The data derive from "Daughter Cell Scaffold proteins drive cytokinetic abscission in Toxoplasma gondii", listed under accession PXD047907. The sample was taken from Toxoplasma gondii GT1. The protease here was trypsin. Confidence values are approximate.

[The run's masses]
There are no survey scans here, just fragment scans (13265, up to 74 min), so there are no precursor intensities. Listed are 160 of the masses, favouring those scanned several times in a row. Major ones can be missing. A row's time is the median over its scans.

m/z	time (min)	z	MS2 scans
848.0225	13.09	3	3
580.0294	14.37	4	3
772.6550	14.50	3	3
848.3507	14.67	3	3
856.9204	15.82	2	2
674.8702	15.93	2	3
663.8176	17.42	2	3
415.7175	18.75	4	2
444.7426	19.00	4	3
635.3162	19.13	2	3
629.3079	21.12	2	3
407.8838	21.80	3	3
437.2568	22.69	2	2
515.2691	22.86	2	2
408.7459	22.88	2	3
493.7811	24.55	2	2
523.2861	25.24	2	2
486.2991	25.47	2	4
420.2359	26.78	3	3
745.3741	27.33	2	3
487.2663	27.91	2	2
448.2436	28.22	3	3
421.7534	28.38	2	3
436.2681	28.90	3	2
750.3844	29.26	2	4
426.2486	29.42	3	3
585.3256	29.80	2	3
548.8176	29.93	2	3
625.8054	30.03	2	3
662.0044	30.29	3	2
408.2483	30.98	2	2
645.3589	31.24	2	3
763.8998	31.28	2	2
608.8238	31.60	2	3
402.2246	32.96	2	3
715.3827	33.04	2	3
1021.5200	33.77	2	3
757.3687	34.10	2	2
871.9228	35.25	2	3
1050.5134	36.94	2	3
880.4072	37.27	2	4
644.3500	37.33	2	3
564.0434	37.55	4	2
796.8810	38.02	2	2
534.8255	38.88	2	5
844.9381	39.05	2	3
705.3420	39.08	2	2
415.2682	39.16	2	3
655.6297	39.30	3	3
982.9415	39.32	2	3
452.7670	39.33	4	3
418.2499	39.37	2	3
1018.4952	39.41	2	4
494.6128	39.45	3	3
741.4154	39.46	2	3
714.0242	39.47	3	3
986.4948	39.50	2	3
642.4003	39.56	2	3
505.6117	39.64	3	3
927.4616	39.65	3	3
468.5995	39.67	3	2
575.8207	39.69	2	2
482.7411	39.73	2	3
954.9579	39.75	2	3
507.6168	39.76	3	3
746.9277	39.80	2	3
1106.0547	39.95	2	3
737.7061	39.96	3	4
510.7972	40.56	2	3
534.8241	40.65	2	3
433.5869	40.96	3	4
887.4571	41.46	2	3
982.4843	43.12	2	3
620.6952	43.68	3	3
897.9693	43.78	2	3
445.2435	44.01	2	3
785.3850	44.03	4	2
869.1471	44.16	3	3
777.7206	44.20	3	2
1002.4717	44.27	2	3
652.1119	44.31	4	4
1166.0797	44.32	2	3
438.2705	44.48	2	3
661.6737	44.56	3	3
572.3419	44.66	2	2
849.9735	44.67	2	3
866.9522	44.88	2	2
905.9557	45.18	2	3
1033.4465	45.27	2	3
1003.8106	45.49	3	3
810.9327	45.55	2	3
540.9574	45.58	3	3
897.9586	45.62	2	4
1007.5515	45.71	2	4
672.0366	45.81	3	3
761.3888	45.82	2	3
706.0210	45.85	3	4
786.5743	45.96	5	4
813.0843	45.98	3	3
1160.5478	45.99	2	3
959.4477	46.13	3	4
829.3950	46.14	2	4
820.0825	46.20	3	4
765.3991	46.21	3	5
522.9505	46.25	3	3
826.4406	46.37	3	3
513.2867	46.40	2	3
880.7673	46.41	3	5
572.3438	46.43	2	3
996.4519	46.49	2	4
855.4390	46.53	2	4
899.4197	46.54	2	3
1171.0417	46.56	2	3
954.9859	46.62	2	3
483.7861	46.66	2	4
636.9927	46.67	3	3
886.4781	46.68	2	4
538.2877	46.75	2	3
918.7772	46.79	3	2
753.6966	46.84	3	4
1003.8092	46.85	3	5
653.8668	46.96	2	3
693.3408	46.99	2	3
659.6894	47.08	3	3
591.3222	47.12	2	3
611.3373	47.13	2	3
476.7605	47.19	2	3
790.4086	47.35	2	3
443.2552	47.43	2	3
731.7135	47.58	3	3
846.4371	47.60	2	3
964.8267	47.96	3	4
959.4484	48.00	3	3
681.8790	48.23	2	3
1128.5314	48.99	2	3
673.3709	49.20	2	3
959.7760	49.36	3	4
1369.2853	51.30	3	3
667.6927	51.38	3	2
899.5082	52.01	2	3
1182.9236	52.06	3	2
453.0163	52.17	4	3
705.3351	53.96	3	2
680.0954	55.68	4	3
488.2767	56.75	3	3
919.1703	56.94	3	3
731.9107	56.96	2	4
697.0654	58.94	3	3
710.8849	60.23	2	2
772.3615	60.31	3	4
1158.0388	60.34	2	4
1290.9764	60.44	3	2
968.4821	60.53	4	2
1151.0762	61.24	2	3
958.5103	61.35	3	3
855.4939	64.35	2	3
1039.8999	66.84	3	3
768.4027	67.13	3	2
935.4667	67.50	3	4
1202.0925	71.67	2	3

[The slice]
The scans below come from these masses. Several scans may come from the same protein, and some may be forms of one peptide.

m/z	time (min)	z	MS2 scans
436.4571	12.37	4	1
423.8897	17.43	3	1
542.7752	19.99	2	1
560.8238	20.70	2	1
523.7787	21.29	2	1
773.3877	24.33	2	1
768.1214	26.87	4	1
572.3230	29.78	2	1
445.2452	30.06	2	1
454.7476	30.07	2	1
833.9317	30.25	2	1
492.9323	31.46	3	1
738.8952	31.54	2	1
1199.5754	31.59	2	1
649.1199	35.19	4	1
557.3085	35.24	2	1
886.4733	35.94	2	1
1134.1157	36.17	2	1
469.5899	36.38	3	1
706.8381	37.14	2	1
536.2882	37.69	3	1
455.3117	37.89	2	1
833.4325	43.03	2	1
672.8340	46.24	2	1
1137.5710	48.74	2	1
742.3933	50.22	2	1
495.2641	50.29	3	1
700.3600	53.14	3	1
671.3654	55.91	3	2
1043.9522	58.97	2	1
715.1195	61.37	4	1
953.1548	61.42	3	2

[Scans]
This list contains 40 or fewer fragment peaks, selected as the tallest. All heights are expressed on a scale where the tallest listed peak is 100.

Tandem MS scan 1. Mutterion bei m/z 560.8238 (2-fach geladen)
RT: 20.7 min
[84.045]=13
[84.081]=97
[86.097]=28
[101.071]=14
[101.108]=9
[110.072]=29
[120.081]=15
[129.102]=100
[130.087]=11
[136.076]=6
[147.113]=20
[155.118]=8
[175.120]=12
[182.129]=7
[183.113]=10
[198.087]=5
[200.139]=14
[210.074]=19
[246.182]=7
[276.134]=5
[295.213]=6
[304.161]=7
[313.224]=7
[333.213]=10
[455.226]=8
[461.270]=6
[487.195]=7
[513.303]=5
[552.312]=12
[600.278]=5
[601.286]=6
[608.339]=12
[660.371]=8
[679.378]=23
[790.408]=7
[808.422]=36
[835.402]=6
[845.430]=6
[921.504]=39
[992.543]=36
Proposed peptide: KAIEAFQSVK (confidence 99%)
Protein: Putative glutaredoxin (TGGT1_279400, S7VQ27)
Interpreted peaks: immonium E-H2O at 84.045, immonium K-NH3 at 84.081, immonium L/I at 86.097, immonium Q at 101.071, a1 at 101.108, immonium F at 120.081, y1-H2O at 129.102, y1-NH3 at 130.087, y1 at 147.113, b2-H2O at 182.129, b2-NH3 at 183.113, b2 at 200.139, y2 at 246.182, internal FQ at 276.134, b3-H2O at 295.213, b3 at 313.224, y3 at 333.213, y4 at 461.270, b5 at 513.303, parent-NH3++ at 552.312, y5 at 608.339, b6 at 660.371, y6 at 679.378, y7-H2O at 790.408, y7 at 808.422, y8 at 921.504, y9 at 992.543

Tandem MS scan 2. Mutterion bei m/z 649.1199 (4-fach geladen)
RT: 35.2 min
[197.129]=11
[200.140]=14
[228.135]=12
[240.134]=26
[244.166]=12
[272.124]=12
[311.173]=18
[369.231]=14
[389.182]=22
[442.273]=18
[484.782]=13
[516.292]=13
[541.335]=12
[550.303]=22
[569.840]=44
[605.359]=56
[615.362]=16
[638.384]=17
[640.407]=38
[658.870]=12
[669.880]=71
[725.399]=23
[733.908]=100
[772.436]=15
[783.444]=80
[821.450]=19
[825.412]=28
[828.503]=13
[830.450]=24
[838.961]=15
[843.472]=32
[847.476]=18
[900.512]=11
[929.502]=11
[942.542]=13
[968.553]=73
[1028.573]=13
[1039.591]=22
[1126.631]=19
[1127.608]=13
Proposed peptide: VVKVDVPYQVQEAPGRPTTLQLR (confidence 90%)
Protein: DnaK family protein (TGGT1_219310, S7V1R0)
Interpreted peaks: internal VP at 197.129, internal QV-CO at 200.140, internal QV at 228.135, b7++ at 369.231, internal PYQ at 389.182, b5 at 541.335, y10++ at 569.840, y11++ at 605.359, b6 at 640.407, y12++ at 669.880, y13-NH3++ at 725.399, y13++ at 733.908, y14++ at 783.444, y7 at 828.503, y15-NH3++ at 838.961, y15++ at 847.476, b8 at 900.512, b9 at 1028.573
Another precursor seems to contribute: VGEAVDIVGQVGR, 2+, precursor 649.86. Ions: y5 at 516.292, y6 at 615.362, y8 at 843.472, y9 at 942.542

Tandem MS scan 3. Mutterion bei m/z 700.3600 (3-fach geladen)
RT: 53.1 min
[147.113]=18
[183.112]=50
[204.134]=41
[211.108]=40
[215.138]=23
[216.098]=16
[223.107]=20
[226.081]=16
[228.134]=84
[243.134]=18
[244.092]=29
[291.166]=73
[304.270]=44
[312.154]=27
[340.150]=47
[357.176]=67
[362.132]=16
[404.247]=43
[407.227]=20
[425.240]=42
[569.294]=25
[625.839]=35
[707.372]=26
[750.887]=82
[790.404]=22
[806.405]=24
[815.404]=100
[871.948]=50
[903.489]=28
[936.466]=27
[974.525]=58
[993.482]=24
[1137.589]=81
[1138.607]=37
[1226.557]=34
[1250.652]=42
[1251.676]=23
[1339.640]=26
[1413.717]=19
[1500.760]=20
Proposed peptide: LNELESYLYALRDDISGK (confidence 99%)
Protein: DnaK family protein (TGGT1_219310, S7V1R0)
Interpreted peaks: y1 at 147.113, y2 at 204.134, b2-NH3 at 211.108, internal EL-CO at 215.138, internal NE-CO at 216.098, internal NE-H2O at 226.081, b2 at 228.134, internal EL at 243.134, internal NE at 244.092, y3 at 291.166, b3-NH3 at 340.150, b3 at 357.176, y4 at 404.247, y10++ at 569.294, y11++ at 625.839, y12++ at 707.372, y13++ at 750.887, y7 at 790.404, y14-H2O++ at 806.405, y14++ at 815.404, y15++ at 871.948, y8 at 903.489, y16++ at 936.466, y9 at 974.525, y17++ at 993.482, y10 at 1137.589, y11 at 1250.652, y12 at 1413.717, y13 at 1500.760

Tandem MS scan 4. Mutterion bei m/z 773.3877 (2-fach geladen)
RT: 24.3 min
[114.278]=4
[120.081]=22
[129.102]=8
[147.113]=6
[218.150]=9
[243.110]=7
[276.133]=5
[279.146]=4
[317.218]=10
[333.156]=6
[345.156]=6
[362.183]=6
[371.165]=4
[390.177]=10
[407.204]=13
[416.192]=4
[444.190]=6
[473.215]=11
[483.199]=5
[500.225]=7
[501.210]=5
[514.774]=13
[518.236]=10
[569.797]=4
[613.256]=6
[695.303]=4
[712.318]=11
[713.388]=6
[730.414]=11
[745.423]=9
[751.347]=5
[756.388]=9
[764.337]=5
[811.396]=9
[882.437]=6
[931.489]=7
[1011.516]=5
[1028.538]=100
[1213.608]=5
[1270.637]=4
Proposed peptide: AGFGGQPGESNQVVAK (confidence 99%)
Protein: Triosephosphate isomerase (TGGT1_233500, S7V3N4)
Interpreted peaks: immonium F at 120.081, y1-H2O at 129.102, y1 at 147.113, y2 at 218.150, internal NQ at 243.110, b3 at 276.133, y3 at 317.218, b4 at 333.156, a5 at 362.183, b5 at 390.177, b6-H2O at 500.225, b6-NH3 at 501.210, y10++ at 514.774, b6 at 518.236, y11-H2O++ at 569.797, internal PGESNQ at 613.256, y7 at 745.423, y9 at 931.489, y10-NH3 at 1011.516, y10 at 1028.538, y12 at 1213.608, y13 at 1270.637

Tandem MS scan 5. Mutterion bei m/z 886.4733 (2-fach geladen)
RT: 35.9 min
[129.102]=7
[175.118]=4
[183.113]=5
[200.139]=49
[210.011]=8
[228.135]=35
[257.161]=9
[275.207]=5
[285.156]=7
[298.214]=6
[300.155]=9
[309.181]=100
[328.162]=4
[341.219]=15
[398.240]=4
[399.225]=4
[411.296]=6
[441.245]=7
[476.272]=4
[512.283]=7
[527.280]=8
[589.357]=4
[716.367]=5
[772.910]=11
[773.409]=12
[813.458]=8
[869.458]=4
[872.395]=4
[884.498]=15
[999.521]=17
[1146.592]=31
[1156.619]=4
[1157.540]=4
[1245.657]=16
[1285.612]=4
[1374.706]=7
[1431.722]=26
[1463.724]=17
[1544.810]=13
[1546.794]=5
Proposed peptide: NILGEVFDASNSHLKK (confidence 99%)
Protein: DnaK family protein (TGGT1_219310, S7V1R0)
Interpreted peaks: y1-H2O at 129.102, a2 at 200.139, b2 at 228.135, y2 at 275.207, internal LGE at 300.155, b3 at 341.219, b4 at 398.240, internal LGEV at 399.225, b5 at 527.280, y13++ at 716.367, y14++ at 772.910, y14++ isotope at 773.409, y7 at 813.458, y8 at 884.498, y9 at 999.521, y10 at 1146.592, y11 at 1245.657, y12 at 1374.706, y13 at 1431.722, y14 at 1544.810

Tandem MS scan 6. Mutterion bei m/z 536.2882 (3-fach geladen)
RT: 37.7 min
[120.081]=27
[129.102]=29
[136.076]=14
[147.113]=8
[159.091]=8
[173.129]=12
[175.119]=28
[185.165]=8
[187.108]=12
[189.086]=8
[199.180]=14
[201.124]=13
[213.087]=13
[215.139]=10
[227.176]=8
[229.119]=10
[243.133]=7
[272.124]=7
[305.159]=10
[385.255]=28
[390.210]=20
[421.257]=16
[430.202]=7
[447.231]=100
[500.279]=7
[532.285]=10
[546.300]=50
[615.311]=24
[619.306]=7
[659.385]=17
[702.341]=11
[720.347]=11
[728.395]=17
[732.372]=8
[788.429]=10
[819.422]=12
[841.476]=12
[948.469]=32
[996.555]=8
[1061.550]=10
Proposed peptide: KEDLFSVEIVGGGTR (confidence 99%)
Protein: DnaK family protein (TGGT1_219310, S7V1R0)
Interpreted peaks: immonium F at 120.081, y1 at 175.119, internal SV at 187.108, internal DL-CO at 201.124, internal EI-CO at 215.139, internal DL at 229.119, internal EI at 243.133, y4 at 390.210, y5-NH3 at 430.202, y5 at 447.231, y6 at 546.300, b5-H2O at 615.311, y7 at 659.385, b6-H2O at 702.341, y8 at 788.429, b7 at 819.422, b8 at 948.469, b9 at 1061.550

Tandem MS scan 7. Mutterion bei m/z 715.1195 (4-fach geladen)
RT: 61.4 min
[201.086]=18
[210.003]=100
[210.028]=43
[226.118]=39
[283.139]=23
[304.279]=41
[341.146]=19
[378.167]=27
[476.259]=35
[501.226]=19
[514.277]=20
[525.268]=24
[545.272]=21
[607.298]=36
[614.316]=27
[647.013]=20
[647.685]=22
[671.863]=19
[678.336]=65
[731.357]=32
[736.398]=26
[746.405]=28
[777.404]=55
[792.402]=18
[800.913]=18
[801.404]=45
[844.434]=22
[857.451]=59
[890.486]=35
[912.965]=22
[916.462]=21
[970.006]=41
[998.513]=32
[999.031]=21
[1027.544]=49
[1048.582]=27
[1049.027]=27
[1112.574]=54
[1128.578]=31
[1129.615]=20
Proposed peptide: AAAESALFTGPQLEETLTHLVAMGFPR (confidence 99%)
Protein: UV excision repair protein RAD23 (TGGT1_295340, A0A125YYY8)
Interpreted peaks: internal AE at 201.086, internal PQ at 226.118, internal GPQ at 283.139, y4 at 476.259, b6 at 501.226, y9++ at 514.277, y5 at 607.298, b7 at 614.316, y17+++ at 647.013, y12++ at 671.863, y6 at 678.336, y13++ at 736.398, y7 at 777.404, y14-NH3++ at 792.402, y14++ at 800.913, y15++ at 857.451, y8 at 890.486, y16-NH3++ at 912.965, y17++ at 970.006, y18++ at 998.513, y9 at 1027.544, y19++ at 1049.027, y10 at 1128.578

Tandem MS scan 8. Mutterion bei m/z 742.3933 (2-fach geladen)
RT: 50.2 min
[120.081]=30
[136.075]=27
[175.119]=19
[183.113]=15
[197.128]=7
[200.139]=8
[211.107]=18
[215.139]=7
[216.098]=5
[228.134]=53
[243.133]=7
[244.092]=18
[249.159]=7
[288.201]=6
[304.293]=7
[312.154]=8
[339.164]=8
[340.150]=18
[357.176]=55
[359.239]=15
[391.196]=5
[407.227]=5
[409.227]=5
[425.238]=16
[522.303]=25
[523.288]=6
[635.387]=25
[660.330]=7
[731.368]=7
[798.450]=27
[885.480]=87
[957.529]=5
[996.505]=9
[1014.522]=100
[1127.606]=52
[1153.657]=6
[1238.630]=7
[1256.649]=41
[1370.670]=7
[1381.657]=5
Compared with scan 3, the neutral mass is about 615.29 Da lighter. Shared peaks include that scan's b2 and b3. Moved by the same mass: that scan's y7 to 175.119 (y1 here), y8 to 288.201 (y2 here), y9 to 359.239 (y3 here), y10 to 522.303 (y4 here), y13 to 885.480 (y7 here).
Proposed peptide: LNELESYLYALR (confidence 99%)
Protein: DnaK family protein (TGGT1_219310, S7V1R0)
Interpreted peaks: immonium Y at 136.075, y1 at 175.119, a2 at 200.139, b2-NH3 at 211.107, internal EL-CO at 215.139, internal NE-CO at 216.098, b2 at 228.134, internal EL at 243.133, internal NE at 244.092, y2 at 288.201, b3-H2O at 339.164, b3-NH3 at 340.150, b3 at 357.176, y3 at 359.239, y4 at 522.303, y5 at 635.387, y6 at 798.450, y7 at 885.480, y8-H2O at 996.505, y8 at 1014.522, y9 at 1127.606, y10-H2O at 1238.630, y10 at 1256.649

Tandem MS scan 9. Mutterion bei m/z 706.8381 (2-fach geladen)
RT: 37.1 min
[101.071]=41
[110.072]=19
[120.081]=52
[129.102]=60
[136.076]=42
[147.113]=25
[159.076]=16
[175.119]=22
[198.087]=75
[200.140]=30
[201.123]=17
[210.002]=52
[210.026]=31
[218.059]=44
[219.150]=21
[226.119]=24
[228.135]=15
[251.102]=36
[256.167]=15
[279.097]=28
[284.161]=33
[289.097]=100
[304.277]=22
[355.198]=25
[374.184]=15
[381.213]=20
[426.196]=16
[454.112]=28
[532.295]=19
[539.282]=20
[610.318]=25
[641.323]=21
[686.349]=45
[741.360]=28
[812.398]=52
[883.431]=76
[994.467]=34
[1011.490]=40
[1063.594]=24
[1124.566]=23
Proposed peptide: GC(+57.02)ALQAAMASASFK (confidence 99%)
Protein: DnaK family protein (TGGT1_219310, S7V1R0)
Interpreted peaks: immonium Q at 101.071, immonium F at 120.081, y1-H2O at 129.102, y1 at 147.113, internal AS at 159.076, b2 at 218.059, b3 at 289.097, y3 at 381.213, y5 at 539.282, y6 at 610.318, y7 at 741.360, y8 at 812.398, y9 at 883.431, y10-NH3 at 994.467, y10 at 1011.490, y11 at 1124.566

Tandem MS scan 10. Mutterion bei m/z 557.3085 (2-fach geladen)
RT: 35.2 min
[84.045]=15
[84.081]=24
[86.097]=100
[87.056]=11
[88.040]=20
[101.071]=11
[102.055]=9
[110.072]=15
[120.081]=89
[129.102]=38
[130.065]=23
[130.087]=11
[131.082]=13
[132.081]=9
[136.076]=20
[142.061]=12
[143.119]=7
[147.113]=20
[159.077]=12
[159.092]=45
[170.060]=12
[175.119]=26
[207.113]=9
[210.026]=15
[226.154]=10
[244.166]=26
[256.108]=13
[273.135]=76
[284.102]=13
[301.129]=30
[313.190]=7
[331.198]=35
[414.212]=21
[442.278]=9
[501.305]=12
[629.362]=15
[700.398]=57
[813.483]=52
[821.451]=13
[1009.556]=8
Proposed peptide: NWLAQAVSPK (confidence 99%)
Protein: Triosephosphate isomerase (TGGT1_233500, S7V3N4)
Interpreted peaks: immonium Q-NH3 at 84.045, immonium K-NH3 at 84.081, immonium L/I at 86.097, a1 at 87.056, immonium Q at 101.071, y1-H2O at 129.102, y1-NH3 at 130.087, y1 at 147.113, immonium W at 159.092, y2-H2O at 226.154, y2 at 244.166, a2 at 273.135, b2-NH3 at 284.102, b2 at 301.129, y3-H2O at 313.190, y3 at 331.198, b3 at 414.212, y5 at 501.305, y6 at 629.362, y7 at 700.398, y8 at 813.483

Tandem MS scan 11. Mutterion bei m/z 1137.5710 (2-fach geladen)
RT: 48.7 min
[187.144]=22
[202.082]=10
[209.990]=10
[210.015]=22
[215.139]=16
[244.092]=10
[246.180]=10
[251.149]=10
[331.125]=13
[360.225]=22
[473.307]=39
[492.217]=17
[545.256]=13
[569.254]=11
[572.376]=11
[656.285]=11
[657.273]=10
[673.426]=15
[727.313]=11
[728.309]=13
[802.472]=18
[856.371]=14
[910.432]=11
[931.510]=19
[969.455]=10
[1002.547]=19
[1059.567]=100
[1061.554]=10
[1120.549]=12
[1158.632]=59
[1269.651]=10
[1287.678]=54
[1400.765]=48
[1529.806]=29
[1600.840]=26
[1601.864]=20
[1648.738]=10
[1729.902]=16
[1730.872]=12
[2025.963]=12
Proposed peptide: TLSNEEAELEVGAEETVLNVK (confidence 99%)
Protein: UV excision repair protein RAD23 (TGGT1_295340, A0A125YYY8)
Interpreted peaks: a2 at 187.144, internal SN at 202.082, b2 at 215.139, internal NE at 244.092, y2 at 246.180, internal SNE at 331.125, y3 at 360.225, y4 at 473.307, b5 at 545.256, y5 at 572.376, b6-H2O at 656.285, b6-NH3 at 657.273, y6 at 673.426, b7-NH3 at 728.309, y7 at 802.472, b8-H2O at 856.371, y8 at 931.510, b9-H2O at 969.455, y9 at 1002.547, y10 at 1059.567, y11 at 1158.632, y12 at 1287.678, y13 at 1400.765, y14 at 1529.806, y15 at 1600.840, y16 at 1729.902

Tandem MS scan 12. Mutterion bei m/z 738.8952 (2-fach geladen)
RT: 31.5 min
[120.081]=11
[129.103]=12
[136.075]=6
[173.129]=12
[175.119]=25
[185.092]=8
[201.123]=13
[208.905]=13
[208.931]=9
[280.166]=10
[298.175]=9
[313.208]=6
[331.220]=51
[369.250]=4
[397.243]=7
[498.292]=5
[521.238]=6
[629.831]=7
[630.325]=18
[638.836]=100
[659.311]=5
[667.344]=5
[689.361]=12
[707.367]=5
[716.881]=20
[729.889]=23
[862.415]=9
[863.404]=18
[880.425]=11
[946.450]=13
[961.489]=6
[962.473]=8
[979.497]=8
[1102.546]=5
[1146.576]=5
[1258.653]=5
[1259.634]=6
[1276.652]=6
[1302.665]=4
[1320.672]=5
Proposed peptide: VTPSLVGFTEDRR (confidence 99%)
Protein: DnaK family protein (TGGT1_219310, S7V1R0)
Interpreted peaks: immonium F at 120.081, a2 at 173.129, y1 at 175.119, internal PS at 185.092, b2 at 201.123, b3-H2O at 280.166, b3 at 298.175, y2-H2O at 313.208, y2 at 331.220, internal PSLV at 397.243, b5 at 498.292, y11-H2O++ at 629.831, y11-NH3++ at 630.325, y11++ at 638.836, y5-NH3 at 659.311, y12++ at 689.361, parent-H2O++ at 729.889, y7-H2O at 862.415, y7-NH3 at 863.404, y7 at 880.425, y8-H2O at 961.489, y8-NH3 at 962.473, y8 at 979.497, b11 at 1146.576, y11-H2O at 1258.653, y11-NH3 at 1259.634, y11 at 1276.652, b12 at 1302.665

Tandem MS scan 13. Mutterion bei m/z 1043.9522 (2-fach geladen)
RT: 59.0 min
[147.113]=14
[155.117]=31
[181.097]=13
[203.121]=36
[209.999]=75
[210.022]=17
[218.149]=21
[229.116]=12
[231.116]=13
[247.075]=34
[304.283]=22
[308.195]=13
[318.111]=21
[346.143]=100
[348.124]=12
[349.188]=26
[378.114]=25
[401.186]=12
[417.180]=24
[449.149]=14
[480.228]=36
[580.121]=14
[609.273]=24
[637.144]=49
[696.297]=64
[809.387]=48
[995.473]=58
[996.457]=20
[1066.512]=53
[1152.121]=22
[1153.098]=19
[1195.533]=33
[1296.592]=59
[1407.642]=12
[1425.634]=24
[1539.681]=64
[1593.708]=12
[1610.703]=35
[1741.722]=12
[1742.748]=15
Proposed peptide: VMDMANETEAWLSEMMAK (confidence 99%)
Protein: DnaK family protein (TGGT1_219310, S7V1R0)
Interpreted peaks: y1 at 147.113, a2 at 203.121, y2 at 218.149, b2 at 231.116, internal MD at 247.075, internal DMA at 318.111, b3 at 346.143, internal SEM at 348.124, y3 at 349.188, internal MDM at 378.114, internal MDMA at 449.149, y4 at 480.228, y5 at 609.273, y6 at 696.297, y7 at 809.387, y8 at 995.473, y9 at 1066.512, y10 at 1195.533, y11 at 1296.592, y12-H2O at 1407.642, y12 at 1425.634, y13 at 1539.681, y14-NH3 at 1593.708, y14 at 1610.703

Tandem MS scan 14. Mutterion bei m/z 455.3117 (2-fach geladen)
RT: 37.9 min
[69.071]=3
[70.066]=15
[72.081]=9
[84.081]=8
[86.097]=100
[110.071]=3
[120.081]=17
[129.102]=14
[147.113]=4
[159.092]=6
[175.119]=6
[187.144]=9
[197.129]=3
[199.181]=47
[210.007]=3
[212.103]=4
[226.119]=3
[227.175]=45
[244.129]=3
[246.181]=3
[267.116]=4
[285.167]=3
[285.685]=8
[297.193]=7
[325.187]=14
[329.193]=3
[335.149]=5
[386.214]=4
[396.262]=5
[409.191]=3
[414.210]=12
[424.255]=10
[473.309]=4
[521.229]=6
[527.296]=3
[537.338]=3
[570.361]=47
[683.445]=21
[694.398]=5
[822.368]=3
Proposed peptide: ILLPGGLVK (confidence 99%)
Protein: Hypoxanthine-guanine-xanthine phosphoribosyltransferase (HPRT, Q26997)
Interpreted peaks: immonium P at 70.066, immonium V at 72.081, immonium K-NH3 at 84.081, immonium L/I at 86.097, y1-H2O at 129.102, y1 at 147.113, a2 at 199.181, internal PGG at 212.103, b2 at 227.175, y2 at 246.181, y6++ at 285.685, internal LPGG at 325.187, internal PGGLV at 424.255, y5 at 473.309, y6 at 570.361, y7 at 683.445

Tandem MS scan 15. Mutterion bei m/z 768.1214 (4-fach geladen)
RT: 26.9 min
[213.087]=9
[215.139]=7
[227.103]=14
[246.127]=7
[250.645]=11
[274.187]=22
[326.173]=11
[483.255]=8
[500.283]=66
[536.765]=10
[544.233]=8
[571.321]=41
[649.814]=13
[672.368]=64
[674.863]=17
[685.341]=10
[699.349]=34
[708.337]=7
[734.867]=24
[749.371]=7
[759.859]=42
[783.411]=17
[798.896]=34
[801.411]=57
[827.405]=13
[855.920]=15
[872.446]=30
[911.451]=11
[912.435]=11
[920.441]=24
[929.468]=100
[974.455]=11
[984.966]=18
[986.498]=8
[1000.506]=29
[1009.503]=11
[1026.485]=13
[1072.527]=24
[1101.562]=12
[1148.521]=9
Proposed peptide: REEEKTVEAPEVAQGGEETAGAETAPEVR (confidence 99%)
Protein: DnaK family protein (TGGT1_219310, S7V1R0)
Interpreted peaks: internal PE at 227.103, y4++ at 250.645, y2 at 274.187, internal PEV at 326.173, y4-NH3 at 483.255, y4 at 500.283, b9++ at 536.765, b4 at 544.233, y5 at 571.321, b11++ at 649.814, y6 at 672.368, b12++ at 699.349, b13++ at 734.867, b14++ at 798.896, y7 at 801.411, b15++ at 827.405, b16++ at 855.920, b7 at 872.446, y9-H2O at 911.451, y9-NH3 at 912.435, b17++ at 920.441, y9 at 929.468, b18++ at 984.966, y10 at 1000.506, b19-H2O++ at 1026.485, b9 at 1072.527, y11 at 1101.562

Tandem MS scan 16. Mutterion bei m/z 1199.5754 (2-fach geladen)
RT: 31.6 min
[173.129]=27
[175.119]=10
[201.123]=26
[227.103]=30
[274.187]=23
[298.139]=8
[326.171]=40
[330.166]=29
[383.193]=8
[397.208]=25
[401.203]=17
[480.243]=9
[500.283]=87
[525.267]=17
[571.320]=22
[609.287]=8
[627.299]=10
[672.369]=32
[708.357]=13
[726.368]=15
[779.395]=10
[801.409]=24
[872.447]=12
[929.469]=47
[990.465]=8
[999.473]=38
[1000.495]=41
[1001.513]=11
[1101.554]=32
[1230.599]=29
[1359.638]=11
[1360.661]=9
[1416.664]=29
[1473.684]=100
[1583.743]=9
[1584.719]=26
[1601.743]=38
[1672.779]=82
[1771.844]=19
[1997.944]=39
Relative to scan 15, the neutral mass is about 671.32 Da lighter. Recurring here: that scan's y2, y4, y5, y6, y7, y9 and y11. Moved by the same mass: that scan's b7 to 201.123 (b2 here), b9 to 401.203 (b4 here).
Proposed peptide: TVEAPEVAQGGEETAGAETAPEVR (confidence 99%)
Protein: DnaK family protein (TGGT1_219310, S7V1R0)
Interpreted peaks: a2 at 173.129, y1 at 175.119, b2 at 201.123, internal PE at 227.103, y2 at 274.187, internal EAP at 298.139, internal PEV at 326.171, b3 at 330.166, b4-H2O at 383.193, internal VEAP at 397.208, b4 at 401.203, b5-H2O at 480.243, y4 at 500.283, internal PEVAQ at 525.267, y5 at 571.320, b6-H2O at 609.287, b6 at 627.299, y6 at 672.369, b7-H2O at 708.357, b7 at 726.368, b8-H2O at 779.395, y7 at 801.409, y8 at 872.447, y9 at 929.469, y20-H2O++ at 990.465, y20++ at 999.473, y11 at 1101.554, y12 at 1230.599, y13 at 1359.638, y14 at 1416.664, y15 at 1473.684, y16-H2O at 1583.743, y16-NH3 at 1584.719, y16 at 1601.743, y17 at 1672.779, y18 at 1771.844, y20 at 1997.944

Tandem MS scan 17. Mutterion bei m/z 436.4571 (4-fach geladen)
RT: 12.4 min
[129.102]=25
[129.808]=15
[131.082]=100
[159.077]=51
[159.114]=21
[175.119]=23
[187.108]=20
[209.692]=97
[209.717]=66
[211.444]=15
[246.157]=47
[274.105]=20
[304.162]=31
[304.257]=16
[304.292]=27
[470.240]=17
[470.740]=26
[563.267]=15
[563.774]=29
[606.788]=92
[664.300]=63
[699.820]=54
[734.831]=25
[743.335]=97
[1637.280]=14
Proposed peptide: VSASADSGEHRAEAEAR (confidence 99%)
Protein: Ser/Thr phosphatase family protein (TGGT1_226072, S7WCJ8)
Interpreted peaks: internal SA-CO at 131.082, internal SA at 159.077, a2 at 159.114, y1 at 175.119, b2 at 187.108, y2 at 246.157, internal SAD at 274.105, y8++ at 470.240, y10++ at 563.267, y11++ at 606.788, y12++ at 664.300, y13++ at 699.820, y14-NH3++ at 734.831, y14++ at 743.335

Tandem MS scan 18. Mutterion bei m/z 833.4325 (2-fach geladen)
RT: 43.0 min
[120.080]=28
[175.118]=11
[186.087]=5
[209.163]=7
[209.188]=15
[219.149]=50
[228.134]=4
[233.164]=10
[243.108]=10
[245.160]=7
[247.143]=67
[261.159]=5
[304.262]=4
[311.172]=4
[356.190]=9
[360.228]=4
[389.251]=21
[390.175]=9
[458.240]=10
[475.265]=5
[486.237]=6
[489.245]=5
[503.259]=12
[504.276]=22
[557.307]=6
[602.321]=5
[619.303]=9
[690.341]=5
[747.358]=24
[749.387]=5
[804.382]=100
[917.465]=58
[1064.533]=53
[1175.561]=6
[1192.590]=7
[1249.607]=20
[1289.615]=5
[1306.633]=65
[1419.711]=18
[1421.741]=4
Proposed peptide: VFIGGQFLGGADDTIR (confidence 99%)
Protein: Putative glutaredoxin (TGGT1_279400, S7VQ27)
Interpreted peaks: immonium F at 120.080, y1 at 175.118, internal GQ at 186.087, a2 at 219.149, internal IGG at 228.134, internal FI-CO at 233.164, internal GGQ at 243.108, b2 at 247.143, internal FI at 261.159, internal IGGQ at 356.190, b3 at 360.228, y3 at 389.251, internal GGQF at 390.175, y4 at 504.276, b6 at 602.321, y5 at 619.303, y6 at 690.341, y7 at 747.358, b7 at 749.387, y8 at 804.382, y9 at 917.465, y10 at 1064.533, y11-NH3 at 1175.561, y11 at 1192.590, y12 at 1249.607, y13-NH3 at 1289.615, y13 at 1306.633, y14 at 1419.711

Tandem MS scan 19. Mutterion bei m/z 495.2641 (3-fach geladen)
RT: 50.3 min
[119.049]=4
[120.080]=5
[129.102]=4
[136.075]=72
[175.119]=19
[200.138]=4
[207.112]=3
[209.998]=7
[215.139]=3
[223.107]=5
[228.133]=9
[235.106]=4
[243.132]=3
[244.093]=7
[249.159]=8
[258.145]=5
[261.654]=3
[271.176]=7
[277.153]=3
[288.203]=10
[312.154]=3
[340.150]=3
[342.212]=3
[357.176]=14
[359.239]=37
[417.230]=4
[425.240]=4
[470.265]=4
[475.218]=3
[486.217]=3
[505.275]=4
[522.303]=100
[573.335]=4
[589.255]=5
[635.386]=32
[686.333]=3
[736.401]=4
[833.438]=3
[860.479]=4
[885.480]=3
The same neutral mass as scan 8, at another charge and at about the same time. Recurring here: that scan's b2, b3, y1, y2, y3, y4, y5 and y7.
Proposed peptide: LNELESYLYALR (confidence 99%)
Protein: DnaK family protein (TGGT1_219310, S7V1R0)
Interpreted peaks: immonium Y at 136.075, y1 at 175.119, a2 at 200.138, internal YA-CO at 207.112, internal EL-CO at 215.139, b2 at 228.133, internal YA at 235.106, internal EL at 243.132, internal NE at 244.093, internal YL-CO at 249.159, y4++ at 261.654, y2-NH3 at 271.176, internal YL at 277.153, y2 at 288.203, b3-NH3 at 340.150, y3-NH3 at 342.212, b3 at 357.176, y3 at 359.239, internal NELE at 486.217, y4-NH3 at 505.275, y4 at 522.303, y5 at 635.386, b6 at 686.333, y7 at 885.480

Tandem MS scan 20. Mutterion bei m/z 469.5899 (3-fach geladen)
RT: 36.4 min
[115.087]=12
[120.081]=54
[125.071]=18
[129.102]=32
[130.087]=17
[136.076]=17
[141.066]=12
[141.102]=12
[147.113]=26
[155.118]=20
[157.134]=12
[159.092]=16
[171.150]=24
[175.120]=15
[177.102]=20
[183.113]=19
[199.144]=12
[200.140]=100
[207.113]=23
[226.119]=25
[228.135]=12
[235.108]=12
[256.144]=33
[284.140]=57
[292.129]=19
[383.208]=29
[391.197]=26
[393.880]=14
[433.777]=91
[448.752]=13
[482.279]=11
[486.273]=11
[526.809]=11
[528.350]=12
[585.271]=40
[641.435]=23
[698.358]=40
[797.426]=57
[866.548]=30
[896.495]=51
Proposed peptide: NIPWVVLGHSER (confidence 99%)
Protein: Triosephosphate isomerase (TGGT1_233500, S7V3N4)
Interpreted peaks: immonium W at 159.092, y1 at 175.120, a2 at 200.140, b2 at 228.135, y5-H2O++ at 284.140, internal PWV at 383.208, y3 at 391.197, y10+++ at 393.880, y8++ at 448.752, internal PWVV at 482.279, y5 at 585.271, y6 at 698.358, y7 at 797.426, y8 at 896.495

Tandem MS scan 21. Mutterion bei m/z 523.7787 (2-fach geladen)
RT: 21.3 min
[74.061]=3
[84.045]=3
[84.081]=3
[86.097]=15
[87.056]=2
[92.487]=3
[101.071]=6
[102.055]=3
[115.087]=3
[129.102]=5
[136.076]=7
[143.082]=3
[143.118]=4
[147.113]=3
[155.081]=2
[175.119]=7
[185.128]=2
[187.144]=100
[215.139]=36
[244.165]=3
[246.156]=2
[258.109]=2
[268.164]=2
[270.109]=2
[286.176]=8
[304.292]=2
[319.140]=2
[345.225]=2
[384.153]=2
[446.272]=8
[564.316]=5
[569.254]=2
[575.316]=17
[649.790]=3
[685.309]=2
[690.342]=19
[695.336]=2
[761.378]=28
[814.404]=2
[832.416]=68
Proposed peptide: TLAADETVAR (confidence 99%)
Protein: DnaK family protein (TGGT1_219310, S7V1R0)
Interpreted peaks: a1 at 74.061, immonium E-H2O at 84.045, immonium L/I at 86.097, immonium E at 102.055, internal AA-CO at 115.087, internal AA at 143.082, y1 at 175.119, internal LA at 185.128, a2 at 187.144, b2 at 215.139, y2 at 246.156, internal AAD at 258.109, b3-H2O at 268.164, b3 at 286.176, y3 at 345.225, y4 at 446.272, y5 at 575.316, y6 at 690.342, y7 at 761.378, y8-H2O at 814.404, y8 at 832.416

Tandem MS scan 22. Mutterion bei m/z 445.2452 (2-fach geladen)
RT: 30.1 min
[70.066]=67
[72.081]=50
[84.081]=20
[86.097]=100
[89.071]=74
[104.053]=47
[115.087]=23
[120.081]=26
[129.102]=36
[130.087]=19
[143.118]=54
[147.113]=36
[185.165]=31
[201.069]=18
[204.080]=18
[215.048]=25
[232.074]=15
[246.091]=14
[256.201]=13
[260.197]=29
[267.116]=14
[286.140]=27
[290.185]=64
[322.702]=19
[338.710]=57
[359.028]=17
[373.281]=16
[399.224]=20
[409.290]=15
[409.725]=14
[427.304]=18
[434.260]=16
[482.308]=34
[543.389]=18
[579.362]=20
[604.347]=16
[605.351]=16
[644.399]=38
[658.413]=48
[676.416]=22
Proposed peptide: MNPLSSLK (confidence 98%)
Protein: DnaK family protein (TGGT1_219310, S7V1R0)
Interpreted peaks: immonium P at 70.066, immonium K-NH3 at 84.081, immonium L/I at 86.097, immonium M at 104.053, y1-H2O at 129.102, y1-NH3 at 130.087, y1 at 147.113, b2 at 246.091, y2 at 260.197, y6++ at 322.702, y4 at 434.260, y6 at 644.399

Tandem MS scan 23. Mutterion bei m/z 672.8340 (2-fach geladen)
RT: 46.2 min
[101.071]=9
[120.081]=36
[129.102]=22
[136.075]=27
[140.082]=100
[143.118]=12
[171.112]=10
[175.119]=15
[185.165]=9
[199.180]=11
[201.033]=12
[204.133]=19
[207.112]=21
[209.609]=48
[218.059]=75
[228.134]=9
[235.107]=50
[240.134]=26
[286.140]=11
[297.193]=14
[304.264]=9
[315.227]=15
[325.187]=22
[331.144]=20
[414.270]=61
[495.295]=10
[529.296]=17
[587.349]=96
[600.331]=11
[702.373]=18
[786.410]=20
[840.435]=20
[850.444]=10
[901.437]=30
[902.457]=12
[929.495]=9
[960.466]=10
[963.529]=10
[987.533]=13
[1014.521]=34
Proposed peptide: GC(+57.02)ILDWADPIGK (confidence 99%)
Protein: Uncharacterized protein (TGGT1_225860, S7WCP4)
Interpreted peaks: y1-H2O at 129.102, y2 at 204.133, b2 at 218.059, b3 at 331.144, y4 at 414.270, y5 at 529.296, y6 at 600.331, y7 at 786.410, y8 at 901.437, y9 at 1014.521

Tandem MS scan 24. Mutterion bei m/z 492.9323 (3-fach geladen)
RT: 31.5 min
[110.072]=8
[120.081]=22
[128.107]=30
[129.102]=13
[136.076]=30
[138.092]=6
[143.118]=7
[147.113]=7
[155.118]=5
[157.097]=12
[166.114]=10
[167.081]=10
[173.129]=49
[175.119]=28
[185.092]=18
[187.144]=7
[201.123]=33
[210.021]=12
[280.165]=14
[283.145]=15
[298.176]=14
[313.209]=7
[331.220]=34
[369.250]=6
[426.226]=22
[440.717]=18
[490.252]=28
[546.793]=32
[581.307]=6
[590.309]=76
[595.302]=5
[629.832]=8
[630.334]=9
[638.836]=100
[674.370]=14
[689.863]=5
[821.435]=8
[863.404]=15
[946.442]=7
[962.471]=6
The same neutral mass as scan 12, at another charge and at about the same time. The peaks in common include that scan's b2, b3, y1, y2 and y11++.
Proposed peptide: VTPSLVGFTEDRR (confidence 99%)
Protein: DnaK family protein (TGGT1_219310, S7V1R0)
Interpreted peaks: immonium F at 120.081, internal VG-CO at 129.102, internal VG at 157.097, y2++ at 166.114, internal PS-H2O at 167.081, a2 at 173.129, y1 at 175.119, internal PS at 185.092, b2 at 201.123, b3-H2O at 280.165, b3 at 298.176, y2-H2O at 313.209, y2 at 331.220, y11+++ at 426.226, y7++ at 440.717, y8++ at 490.252, y9++ at 546.793, y10-H2O++ at 581.307, y10++ at 590.309, y11-H2O++ at 629.832, y11-H2O++ isotope at 630.334, y11++ at 638.836, y7-NH3 at 863.404, y8-NH3 at 962.471

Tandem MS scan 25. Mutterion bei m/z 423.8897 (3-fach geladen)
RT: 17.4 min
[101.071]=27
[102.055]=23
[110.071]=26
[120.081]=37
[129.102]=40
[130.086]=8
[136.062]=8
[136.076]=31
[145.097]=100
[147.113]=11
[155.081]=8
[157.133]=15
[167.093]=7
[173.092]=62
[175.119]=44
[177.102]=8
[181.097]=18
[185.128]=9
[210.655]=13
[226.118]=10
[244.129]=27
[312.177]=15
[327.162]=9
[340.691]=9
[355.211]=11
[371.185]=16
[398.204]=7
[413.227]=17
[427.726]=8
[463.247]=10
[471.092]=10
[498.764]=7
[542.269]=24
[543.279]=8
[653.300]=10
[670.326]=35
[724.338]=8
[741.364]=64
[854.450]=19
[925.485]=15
Proposed peptide: TATAALAQETHR (confidence 99%)
Protein: Triosephosphate isomerase (TGGT1_233500, S7V3N4)
Interpreted peaks: immonium Q at 101.071, immonium E at 102.055, immonium H at 110.071, a2 at 145.097, b2-H2O at 155.081, internal AL-CO at 157.133, b2 at 173.092, y1 at 175.119, internal AL at 185.128, internal ATA-H2O at 226.118, internal ATA at 244.129, y2 at 312.177, b4-H2O at 327.162, y6++ at 371.185, b5-H2O at 398.204, y3 at 413.227, y7++ at 427.726, y8++ at 463.247, y9++ at 498.764, y4 at 542.269, y5-NH3 at 653.300, y5 at 670.326, y6-NH3 at 724.338, y6 at 741.364, y7 at 854.450, y8 at 925.485

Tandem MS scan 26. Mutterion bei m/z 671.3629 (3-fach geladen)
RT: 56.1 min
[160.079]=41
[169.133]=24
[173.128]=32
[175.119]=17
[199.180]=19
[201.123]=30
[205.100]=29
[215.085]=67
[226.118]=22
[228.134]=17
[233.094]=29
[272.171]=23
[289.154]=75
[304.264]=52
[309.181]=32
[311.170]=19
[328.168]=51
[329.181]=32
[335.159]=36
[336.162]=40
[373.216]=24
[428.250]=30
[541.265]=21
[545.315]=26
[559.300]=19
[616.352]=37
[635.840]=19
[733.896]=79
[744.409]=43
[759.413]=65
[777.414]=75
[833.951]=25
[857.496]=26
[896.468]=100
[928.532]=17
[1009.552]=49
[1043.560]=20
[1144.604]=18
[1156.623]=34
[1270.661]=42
Proposed peptide: MTILSPVNFLHSLWTPR (confidence 99%)
Protein: Uncharacterized protein (TGGT1_225860, S7WCP4)
Interpreted peaks: internal LS-CO at 173.128, y1 at 175.119, internal LS at 201.123, a2 at 205.100, b2-H2O at 215.085, b2 at 233.094, y2 at 272.171, internal PVN at 311.170, b3-H2O at 328.168, y3 at 373.216, y4 at 559.300, y10++ at 635.840, y12++ at 733.896, y6 at 759.413, y13++ at 777.414, y14++ at 833.951, y7 at 896.468, y8 at 1009.552, y9 at 1156.623, y10 at 1270.661

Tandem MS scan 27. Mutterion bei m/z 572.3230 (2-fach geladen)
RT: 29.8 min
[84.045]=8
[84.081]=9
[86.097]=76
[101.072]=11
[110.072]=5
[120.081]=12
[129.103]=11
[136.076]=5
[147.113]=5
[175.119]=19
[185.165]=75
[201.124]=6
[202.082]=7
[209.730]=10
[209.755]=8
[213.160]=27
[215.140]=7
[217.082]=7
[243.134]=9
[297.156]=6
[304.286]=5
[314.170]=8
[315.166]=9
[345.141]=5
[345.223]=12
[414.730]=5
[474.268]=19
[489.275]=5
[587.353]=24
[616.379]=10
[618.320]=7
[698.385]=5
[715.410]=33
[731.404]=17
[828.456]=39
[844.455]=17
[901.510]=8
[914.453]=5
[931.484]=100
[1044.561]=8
Proposed peptide: VLSEQLEAVR (confidence 99%)
Protein: Triosephosphate isomerase (TGGT1_233500, S7V3N4)
Interpreted peaks: immonium E-H2O at 84.045, immonium L/I at 86.097, immonium Q at 101.072, y1 at 175.119, a2 at 185.165, internal LS at 201.124, b2 at 213.160, internal LE-CO at 215.140, internal SE at 217.082, internal LE at 243.134, internal LEA at 314.170, internal SEQ at 345.141, y3 at 345.223, y4 at 474.268, y5 at 587.353, y6-NH3 at 698.385, y6 at 715.410, y7 at 844.455, y8-NH3 at 914.453, y8 at 931.484, y9 at 1044.561

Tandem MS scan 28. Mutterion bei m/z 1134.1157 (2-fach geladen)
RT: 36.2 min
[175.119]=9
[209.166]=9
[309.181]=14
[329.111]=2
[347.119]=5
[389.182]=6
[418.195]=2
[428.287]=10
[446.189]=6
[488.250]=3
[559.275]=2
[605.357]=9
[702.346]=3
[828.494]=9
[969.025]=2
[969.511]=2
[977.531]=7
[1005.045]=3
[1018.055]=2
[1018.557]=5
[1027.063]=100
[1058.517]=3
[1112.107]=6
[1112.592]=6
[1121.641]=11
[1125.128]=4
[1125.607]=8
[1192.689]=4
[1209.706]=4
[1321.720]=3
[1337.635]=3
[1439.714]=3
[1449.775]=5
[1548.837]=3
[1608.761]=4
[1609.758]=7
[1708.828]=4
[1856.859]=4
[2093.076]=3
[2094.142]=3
Relative to scan 2, this peptide measures about 326.23 Da lighter. Shared peaks include scan 2's y7 and y11++. Shifted by that mass: scan 2's b9 to 702.346 (b6 here).
Proposed peptide: VDVPYQVQEAPGRPTTLQLR (confidence 90%)
Protein: DnaK family protein (TGGT1_219310, S7V1R0)
Interpreted peaks: y1 at 175.119, internal PYQ at 389.182, internal VPYQ at 488.250, y11++ at 605.357, b6 at 702.346, y7 at 828.494, y17-NH3++ at 969.025, y17++ at 977.531, y18-H2O++ at 1018.055, y18-NH3++ at 1018.557, y18++ at 1027.063, b9 at 1058.517, y10-NH3 at 1121.641, parent-NH3++ at 1125.607, y11-NH3 at 1192.689, y11 at 1209.706, y12-NH3 at 1321.720, y13-NH3 at 1449.775, y14-NH3 at 1548.837

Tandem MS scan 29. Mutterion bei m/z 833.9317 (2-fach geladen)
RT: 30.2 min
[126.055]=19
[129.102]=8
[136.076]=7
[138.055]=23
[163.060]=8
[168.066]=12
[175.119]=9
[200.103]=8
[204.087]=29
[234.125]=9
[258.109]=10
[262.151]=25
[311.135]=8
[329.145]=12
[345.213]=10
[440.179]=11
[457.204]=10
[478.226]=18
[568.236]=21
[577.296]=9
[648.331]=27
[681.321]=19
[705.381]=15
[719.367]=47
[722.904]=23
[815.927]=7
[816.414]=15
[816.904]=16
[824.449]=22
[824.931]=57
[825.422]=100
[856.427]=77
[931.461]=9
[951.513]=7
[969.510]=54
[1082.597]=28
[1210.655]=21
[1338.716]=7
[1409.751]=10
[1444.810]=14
Proposed peptide: QEAQQLLHAAVSESR (confidence 99%)
Protein: DnaK family protein (TGGT1_219310, S7V1R0)
Interpreted peaks: y1 at 175.119, internal AQ at 200.103, b2 at 258.109, y2 at 262.151, b3-H2O at 311.135, b3 at 329.145, b4-NH3 at 440.179, b4 at 457.204, y4 at 478.226, b5-NH3 at 568.236, y5 at 577.296, y6 at 648.331, b6-NH3 at 681.321, y13++ at 705.381, y7 at 719.367, parent-H2O++ at 824.931, parent-NH3++ at 825.422, y8 at 856.427, b8-NH3 at 931.461, y9 at 969.510, y10 at 1082.597, y11 at 1210.655, y12 at 1338.716, y13 at 1409.751

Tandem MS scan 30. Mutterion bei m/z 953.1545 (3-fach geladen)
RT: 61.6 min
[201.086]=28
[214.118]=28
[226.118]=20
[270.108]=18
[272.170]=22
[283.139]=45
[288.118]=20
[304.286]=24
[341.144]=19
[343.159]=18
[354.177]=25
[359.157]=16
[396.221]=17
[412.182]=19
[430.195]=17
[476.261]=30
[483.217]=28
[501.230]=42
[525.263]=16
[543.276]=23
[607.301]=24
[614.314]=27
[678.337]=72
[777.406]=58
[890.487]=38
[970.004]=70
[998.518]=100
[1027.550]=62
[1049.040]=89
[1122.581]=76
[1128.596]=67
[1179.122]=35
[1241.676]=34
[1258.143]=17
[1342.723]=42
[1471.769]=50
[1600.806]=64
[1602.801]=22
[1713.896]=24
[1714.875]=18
Same neutral mass as scan 7, at another charge and at about the same time. The peaks in common include that scan's y6, y7, y8, y9, y10, y17++, y18++ and y19++.
Proposed peptide: AAAESALFTGPQLEETLTHLVAMGFPR (confidence 99%)
Protein: UV excision repair protein RAD23 (TGGT1_295340, A0A125YYY8)
Interpreted peaks: internal AE at 201.086, b3 at 214.118, internal PQ at 226.118, internal AES-H2O at 270.108, y2 at 272.170, internal GPQ at 283.139, internal AES at 288.118, b4 at 343.159, internal AAES at 359.157, internal GPQL at 396.221, b5-H2O at 412.182, b5 at 430.195, y4 at 476.261, b6-H2O at 483.217, b6 at 501.230, y5 at 607.301, b7 at 614.314, y6 at 678.337, y7 at 777.406, y8 at 890.487, y17++ at 970.004, y18++ at 998.518, y9 at 1027.550, y19++ at 1049.040, y20++ at 1122.581, y10 at 1128.596, y21++ at 1179.122, y11 at 1241.676, y23++ at 1258.143, y12 at 1342.723, y13 at 1471.769, y14 at 1600.806, y15 at 1713.896

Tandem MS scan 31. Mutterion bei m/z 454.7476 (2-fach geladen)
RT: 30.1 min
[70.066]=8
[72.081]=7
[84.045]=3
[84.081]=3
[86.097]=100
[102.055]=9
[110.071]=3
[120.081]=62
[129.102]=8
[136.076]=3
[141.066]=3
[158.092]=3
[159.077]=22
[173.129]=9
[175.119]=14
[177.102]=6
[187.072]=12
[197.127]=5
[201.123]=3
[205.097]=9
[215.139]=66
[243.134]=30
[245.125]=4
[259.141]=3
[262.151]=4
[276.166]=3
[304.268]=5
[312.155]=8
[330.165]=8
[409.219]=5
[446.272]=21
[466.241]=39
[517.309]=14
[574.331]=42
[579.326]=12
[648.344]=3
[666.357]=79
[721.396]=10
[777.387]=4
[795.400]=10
Proposed peptide: LESLGFSR (confidence 99%)
Protein: UV excision repair protein RAD23 (TGGT1_295340, A0A125YYY8)
Interpreted peaks: immonium E-H2O at 84.045, immonium L/I at 86.097, immonium E at 102.055, immonium F at 120.081, y1-NH3 at 158.092, internal SL-CO at 173.129, y1 at 175.119, internal GF-CO at 177.102, internal SL at 201.123, internal GF at 205.097, a2 at 215.139, b2 at 243.134, y2-NH3 at 245.125, y2 at 262.151, b3-H2O at 312.155, b3 at 330.165, y3 at 409.219, y4 at 466.241, y5 at 579.326, y6-H2O at 648.344, y6 at 666.357, y7-H2O at 777.387, y7 at 795.400
Another precursor seems to contribute: DAFGAGLTR, 2+, precursor 454.24. Ions: b2 at 187.072, y2 at 276.166, y4 at 446.272, y5 at 517.309, y6 at 574.331, y7 at 721.396

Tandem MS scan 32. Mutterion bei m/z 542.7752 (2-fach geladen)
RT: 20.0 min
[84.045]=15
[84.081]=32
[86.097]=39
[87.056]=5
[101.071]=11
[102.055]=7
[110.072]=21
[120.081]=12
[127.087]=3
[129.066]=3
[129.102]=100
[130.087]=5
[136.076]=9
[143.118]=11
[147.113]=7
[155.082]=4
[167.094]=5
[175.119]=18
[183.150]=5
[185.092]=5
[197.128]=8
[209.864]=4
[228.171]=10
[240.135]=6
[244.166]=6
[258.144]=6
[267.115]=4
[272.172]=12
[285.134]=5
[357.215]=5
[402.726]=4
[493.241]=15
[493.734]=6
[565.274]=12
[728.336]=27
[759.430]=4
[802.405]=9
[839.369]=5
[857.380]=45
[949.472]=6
Proposed peptide: VKEYGFGER (confidence 99%)
Protein: DnaK family protein (TGGT1_219310, S7V1R0)
Interpreted peaks: immonium E-H2O at 84.045, immonium K-NH3 at 84.081, immonium E at 102.055, immonium F at 120.081, immonium Y at 136.076, y1 at 175.119, b2 at 228.171, b3 at 357.215, y8++ at 493.241, y5 at 565.274, y6 at 728.336, y7-H2O at 839.369, y7 at 857.380

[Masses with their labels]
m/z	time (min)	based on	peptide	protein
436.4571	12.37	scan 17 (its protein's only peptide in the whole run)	VSASADSGEHRAEAEAR	Ser/Thr phosphatase family protein (S7WCJ8) (rests on one peptide)
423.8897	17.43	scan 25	TATAALAQETHR	Triosephosphate isomerase (S7V3N4)
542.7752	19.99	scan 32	VKEYGFGER	DnaK family protein (S7V1R0)
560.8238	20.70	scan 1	KAIEAFQSVK	Putative glutaredoxin (S7VQ27)
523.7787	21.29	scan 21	TLAADETVAR	DnaK family protein (S7V1R0)
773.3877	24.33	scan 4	AGFGGQPGESNQVVAK	Triosephosphate isomerase (S7V3N4)
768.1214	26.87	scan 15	REEEKTVEAPEVAQGGEETAGAETAPEVR	DnaK family protein (S7V1R0)
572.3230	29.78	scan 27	VLSEQLEAVR	Triosephosphate isomerase (S7V3N4)
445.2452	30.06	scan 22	MNPLSSLK	DnaK family protein (S7V1R0)
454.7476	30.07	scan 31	LESLGFSR	UV excision repair protein RAD23 (A0A125YYY8)
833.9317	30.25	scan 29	QEAQQLLHAAVSESR	DnaK family protein (S7V1R0)
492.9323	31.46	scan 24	VTPSLVGFTEDRR	DnaK family protein (S7V1R0)
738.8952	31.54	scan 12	VTPSLVGFTEDRR	DnaK family protein (S7V1R0)
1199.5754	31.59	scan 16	TVEAPEVAQGGEETAGAETAPEVR	DnaK family protein (S7V1R0)
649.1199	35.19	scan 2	VVKVDVPYQVQEAPGRPTTLQLR	DnaK family protein (S7V1R0)
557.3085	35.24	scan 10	NWLAQAVSPK	Triosephosphate isomerase (S7V3N4)
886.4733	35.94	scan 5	NILGEVFDASNSHLKK	DnaK family protein (S7V1R0)
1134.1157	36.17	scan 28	VDVPYQVQEAPGRPTTLQLR	DnaK family protein (S7V1R0)
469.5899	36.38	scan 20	NIPWVVLGHSER	Triosephosphate isomerase (S7V3N4)
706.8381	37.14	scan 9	GC(+57.02)ALQAAMASASFK	DnaK family protein (S7V1R0)
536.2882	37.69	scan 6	KEDLFSVEIVGGGTR	DnaK family protein (S7V1R0)
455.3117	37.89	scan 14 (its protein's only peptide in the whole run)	ILLPGGLVK	HPRT (rests on one peptide)
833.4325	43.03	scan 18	VFIGGQFLGGADDTIR	Putative glutaredoxin (S7VQ27)
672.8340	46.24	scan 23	GC(+57.02)ILDWADPIGK	Uncharacterized protein (S7WCP4)
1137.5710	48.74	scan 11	TLSNEEAELEVGAEETVLNVK	UV excision repair protein RAD23 (A0A125YYY8)
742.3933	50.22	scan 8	LNELESYLYALR	DnaK family protein (S7V1R0)
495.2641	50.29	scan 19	LNELESYLYALR	DnaK family protein (S7V1R0)
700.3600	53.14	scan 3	LNELESYLYALRDDISGK	DnaK family protein (S7V1R0)
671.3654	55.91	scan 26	MTILSPVNFLHSLWTPR	Uncharacterized protein (S7WCP4)
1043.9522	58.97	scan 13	VMDMANETEAWLSEMMAK	DnaK family protein (S7V1R0)
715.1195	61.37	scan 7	AAAESALFTGPQLEETLTHLVAMGFPR	UV excision repair protein RAD23 (A0A125YYY8)
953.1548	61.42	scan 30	AAAESALFTGPQLEETLTHLVAMGFPR	UV excision repair protein RAD23 (A0A125YYY8)

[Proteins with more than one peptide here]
- Scans 1 and 18: 2 peptides of Putative glutaredoxin (TGGT1_279400, S7VQ27). These scans cover residues 71-80 and 114-129 of its 146 residues.
- Scans 2, 3, 5, 6, 8, 9, 12, 13, 15, 16, 19, 21, 22, 24, 28, 29 and 32: 15 peptides of DnaK family protein (TGGT1_219310, S7V1R0). These scans cover residues 34-46, 69-84, 256-263, 334-348, 367-399, 526-554, 559-581, 604-621, 685-699 and 720-737 of its 818 residues.
- Scans 4, 10, 20, 25 and 27: 5 peptides of Triosephosphate isomerase (TGGT1_233500, S7V3N4). These scans cover residues 204-215, 217-232, 263-272, 299-310 and 314-323 of its 375 residues.
- Scans 7, 11, 30 and 31: 3 peptides of UV excision repair protein RAD23 (TGGT1_295340, A0A125YYY8). These scans cover residues 7-27, 161-187 and 339-346 of its 380 residues.
- Scans 23 and 26: 2 peptides of Uncharacterized protein (TGGT1_225860, S7WCP4). These scans cover residues 263-279 and 894-905 of its 1057 residues.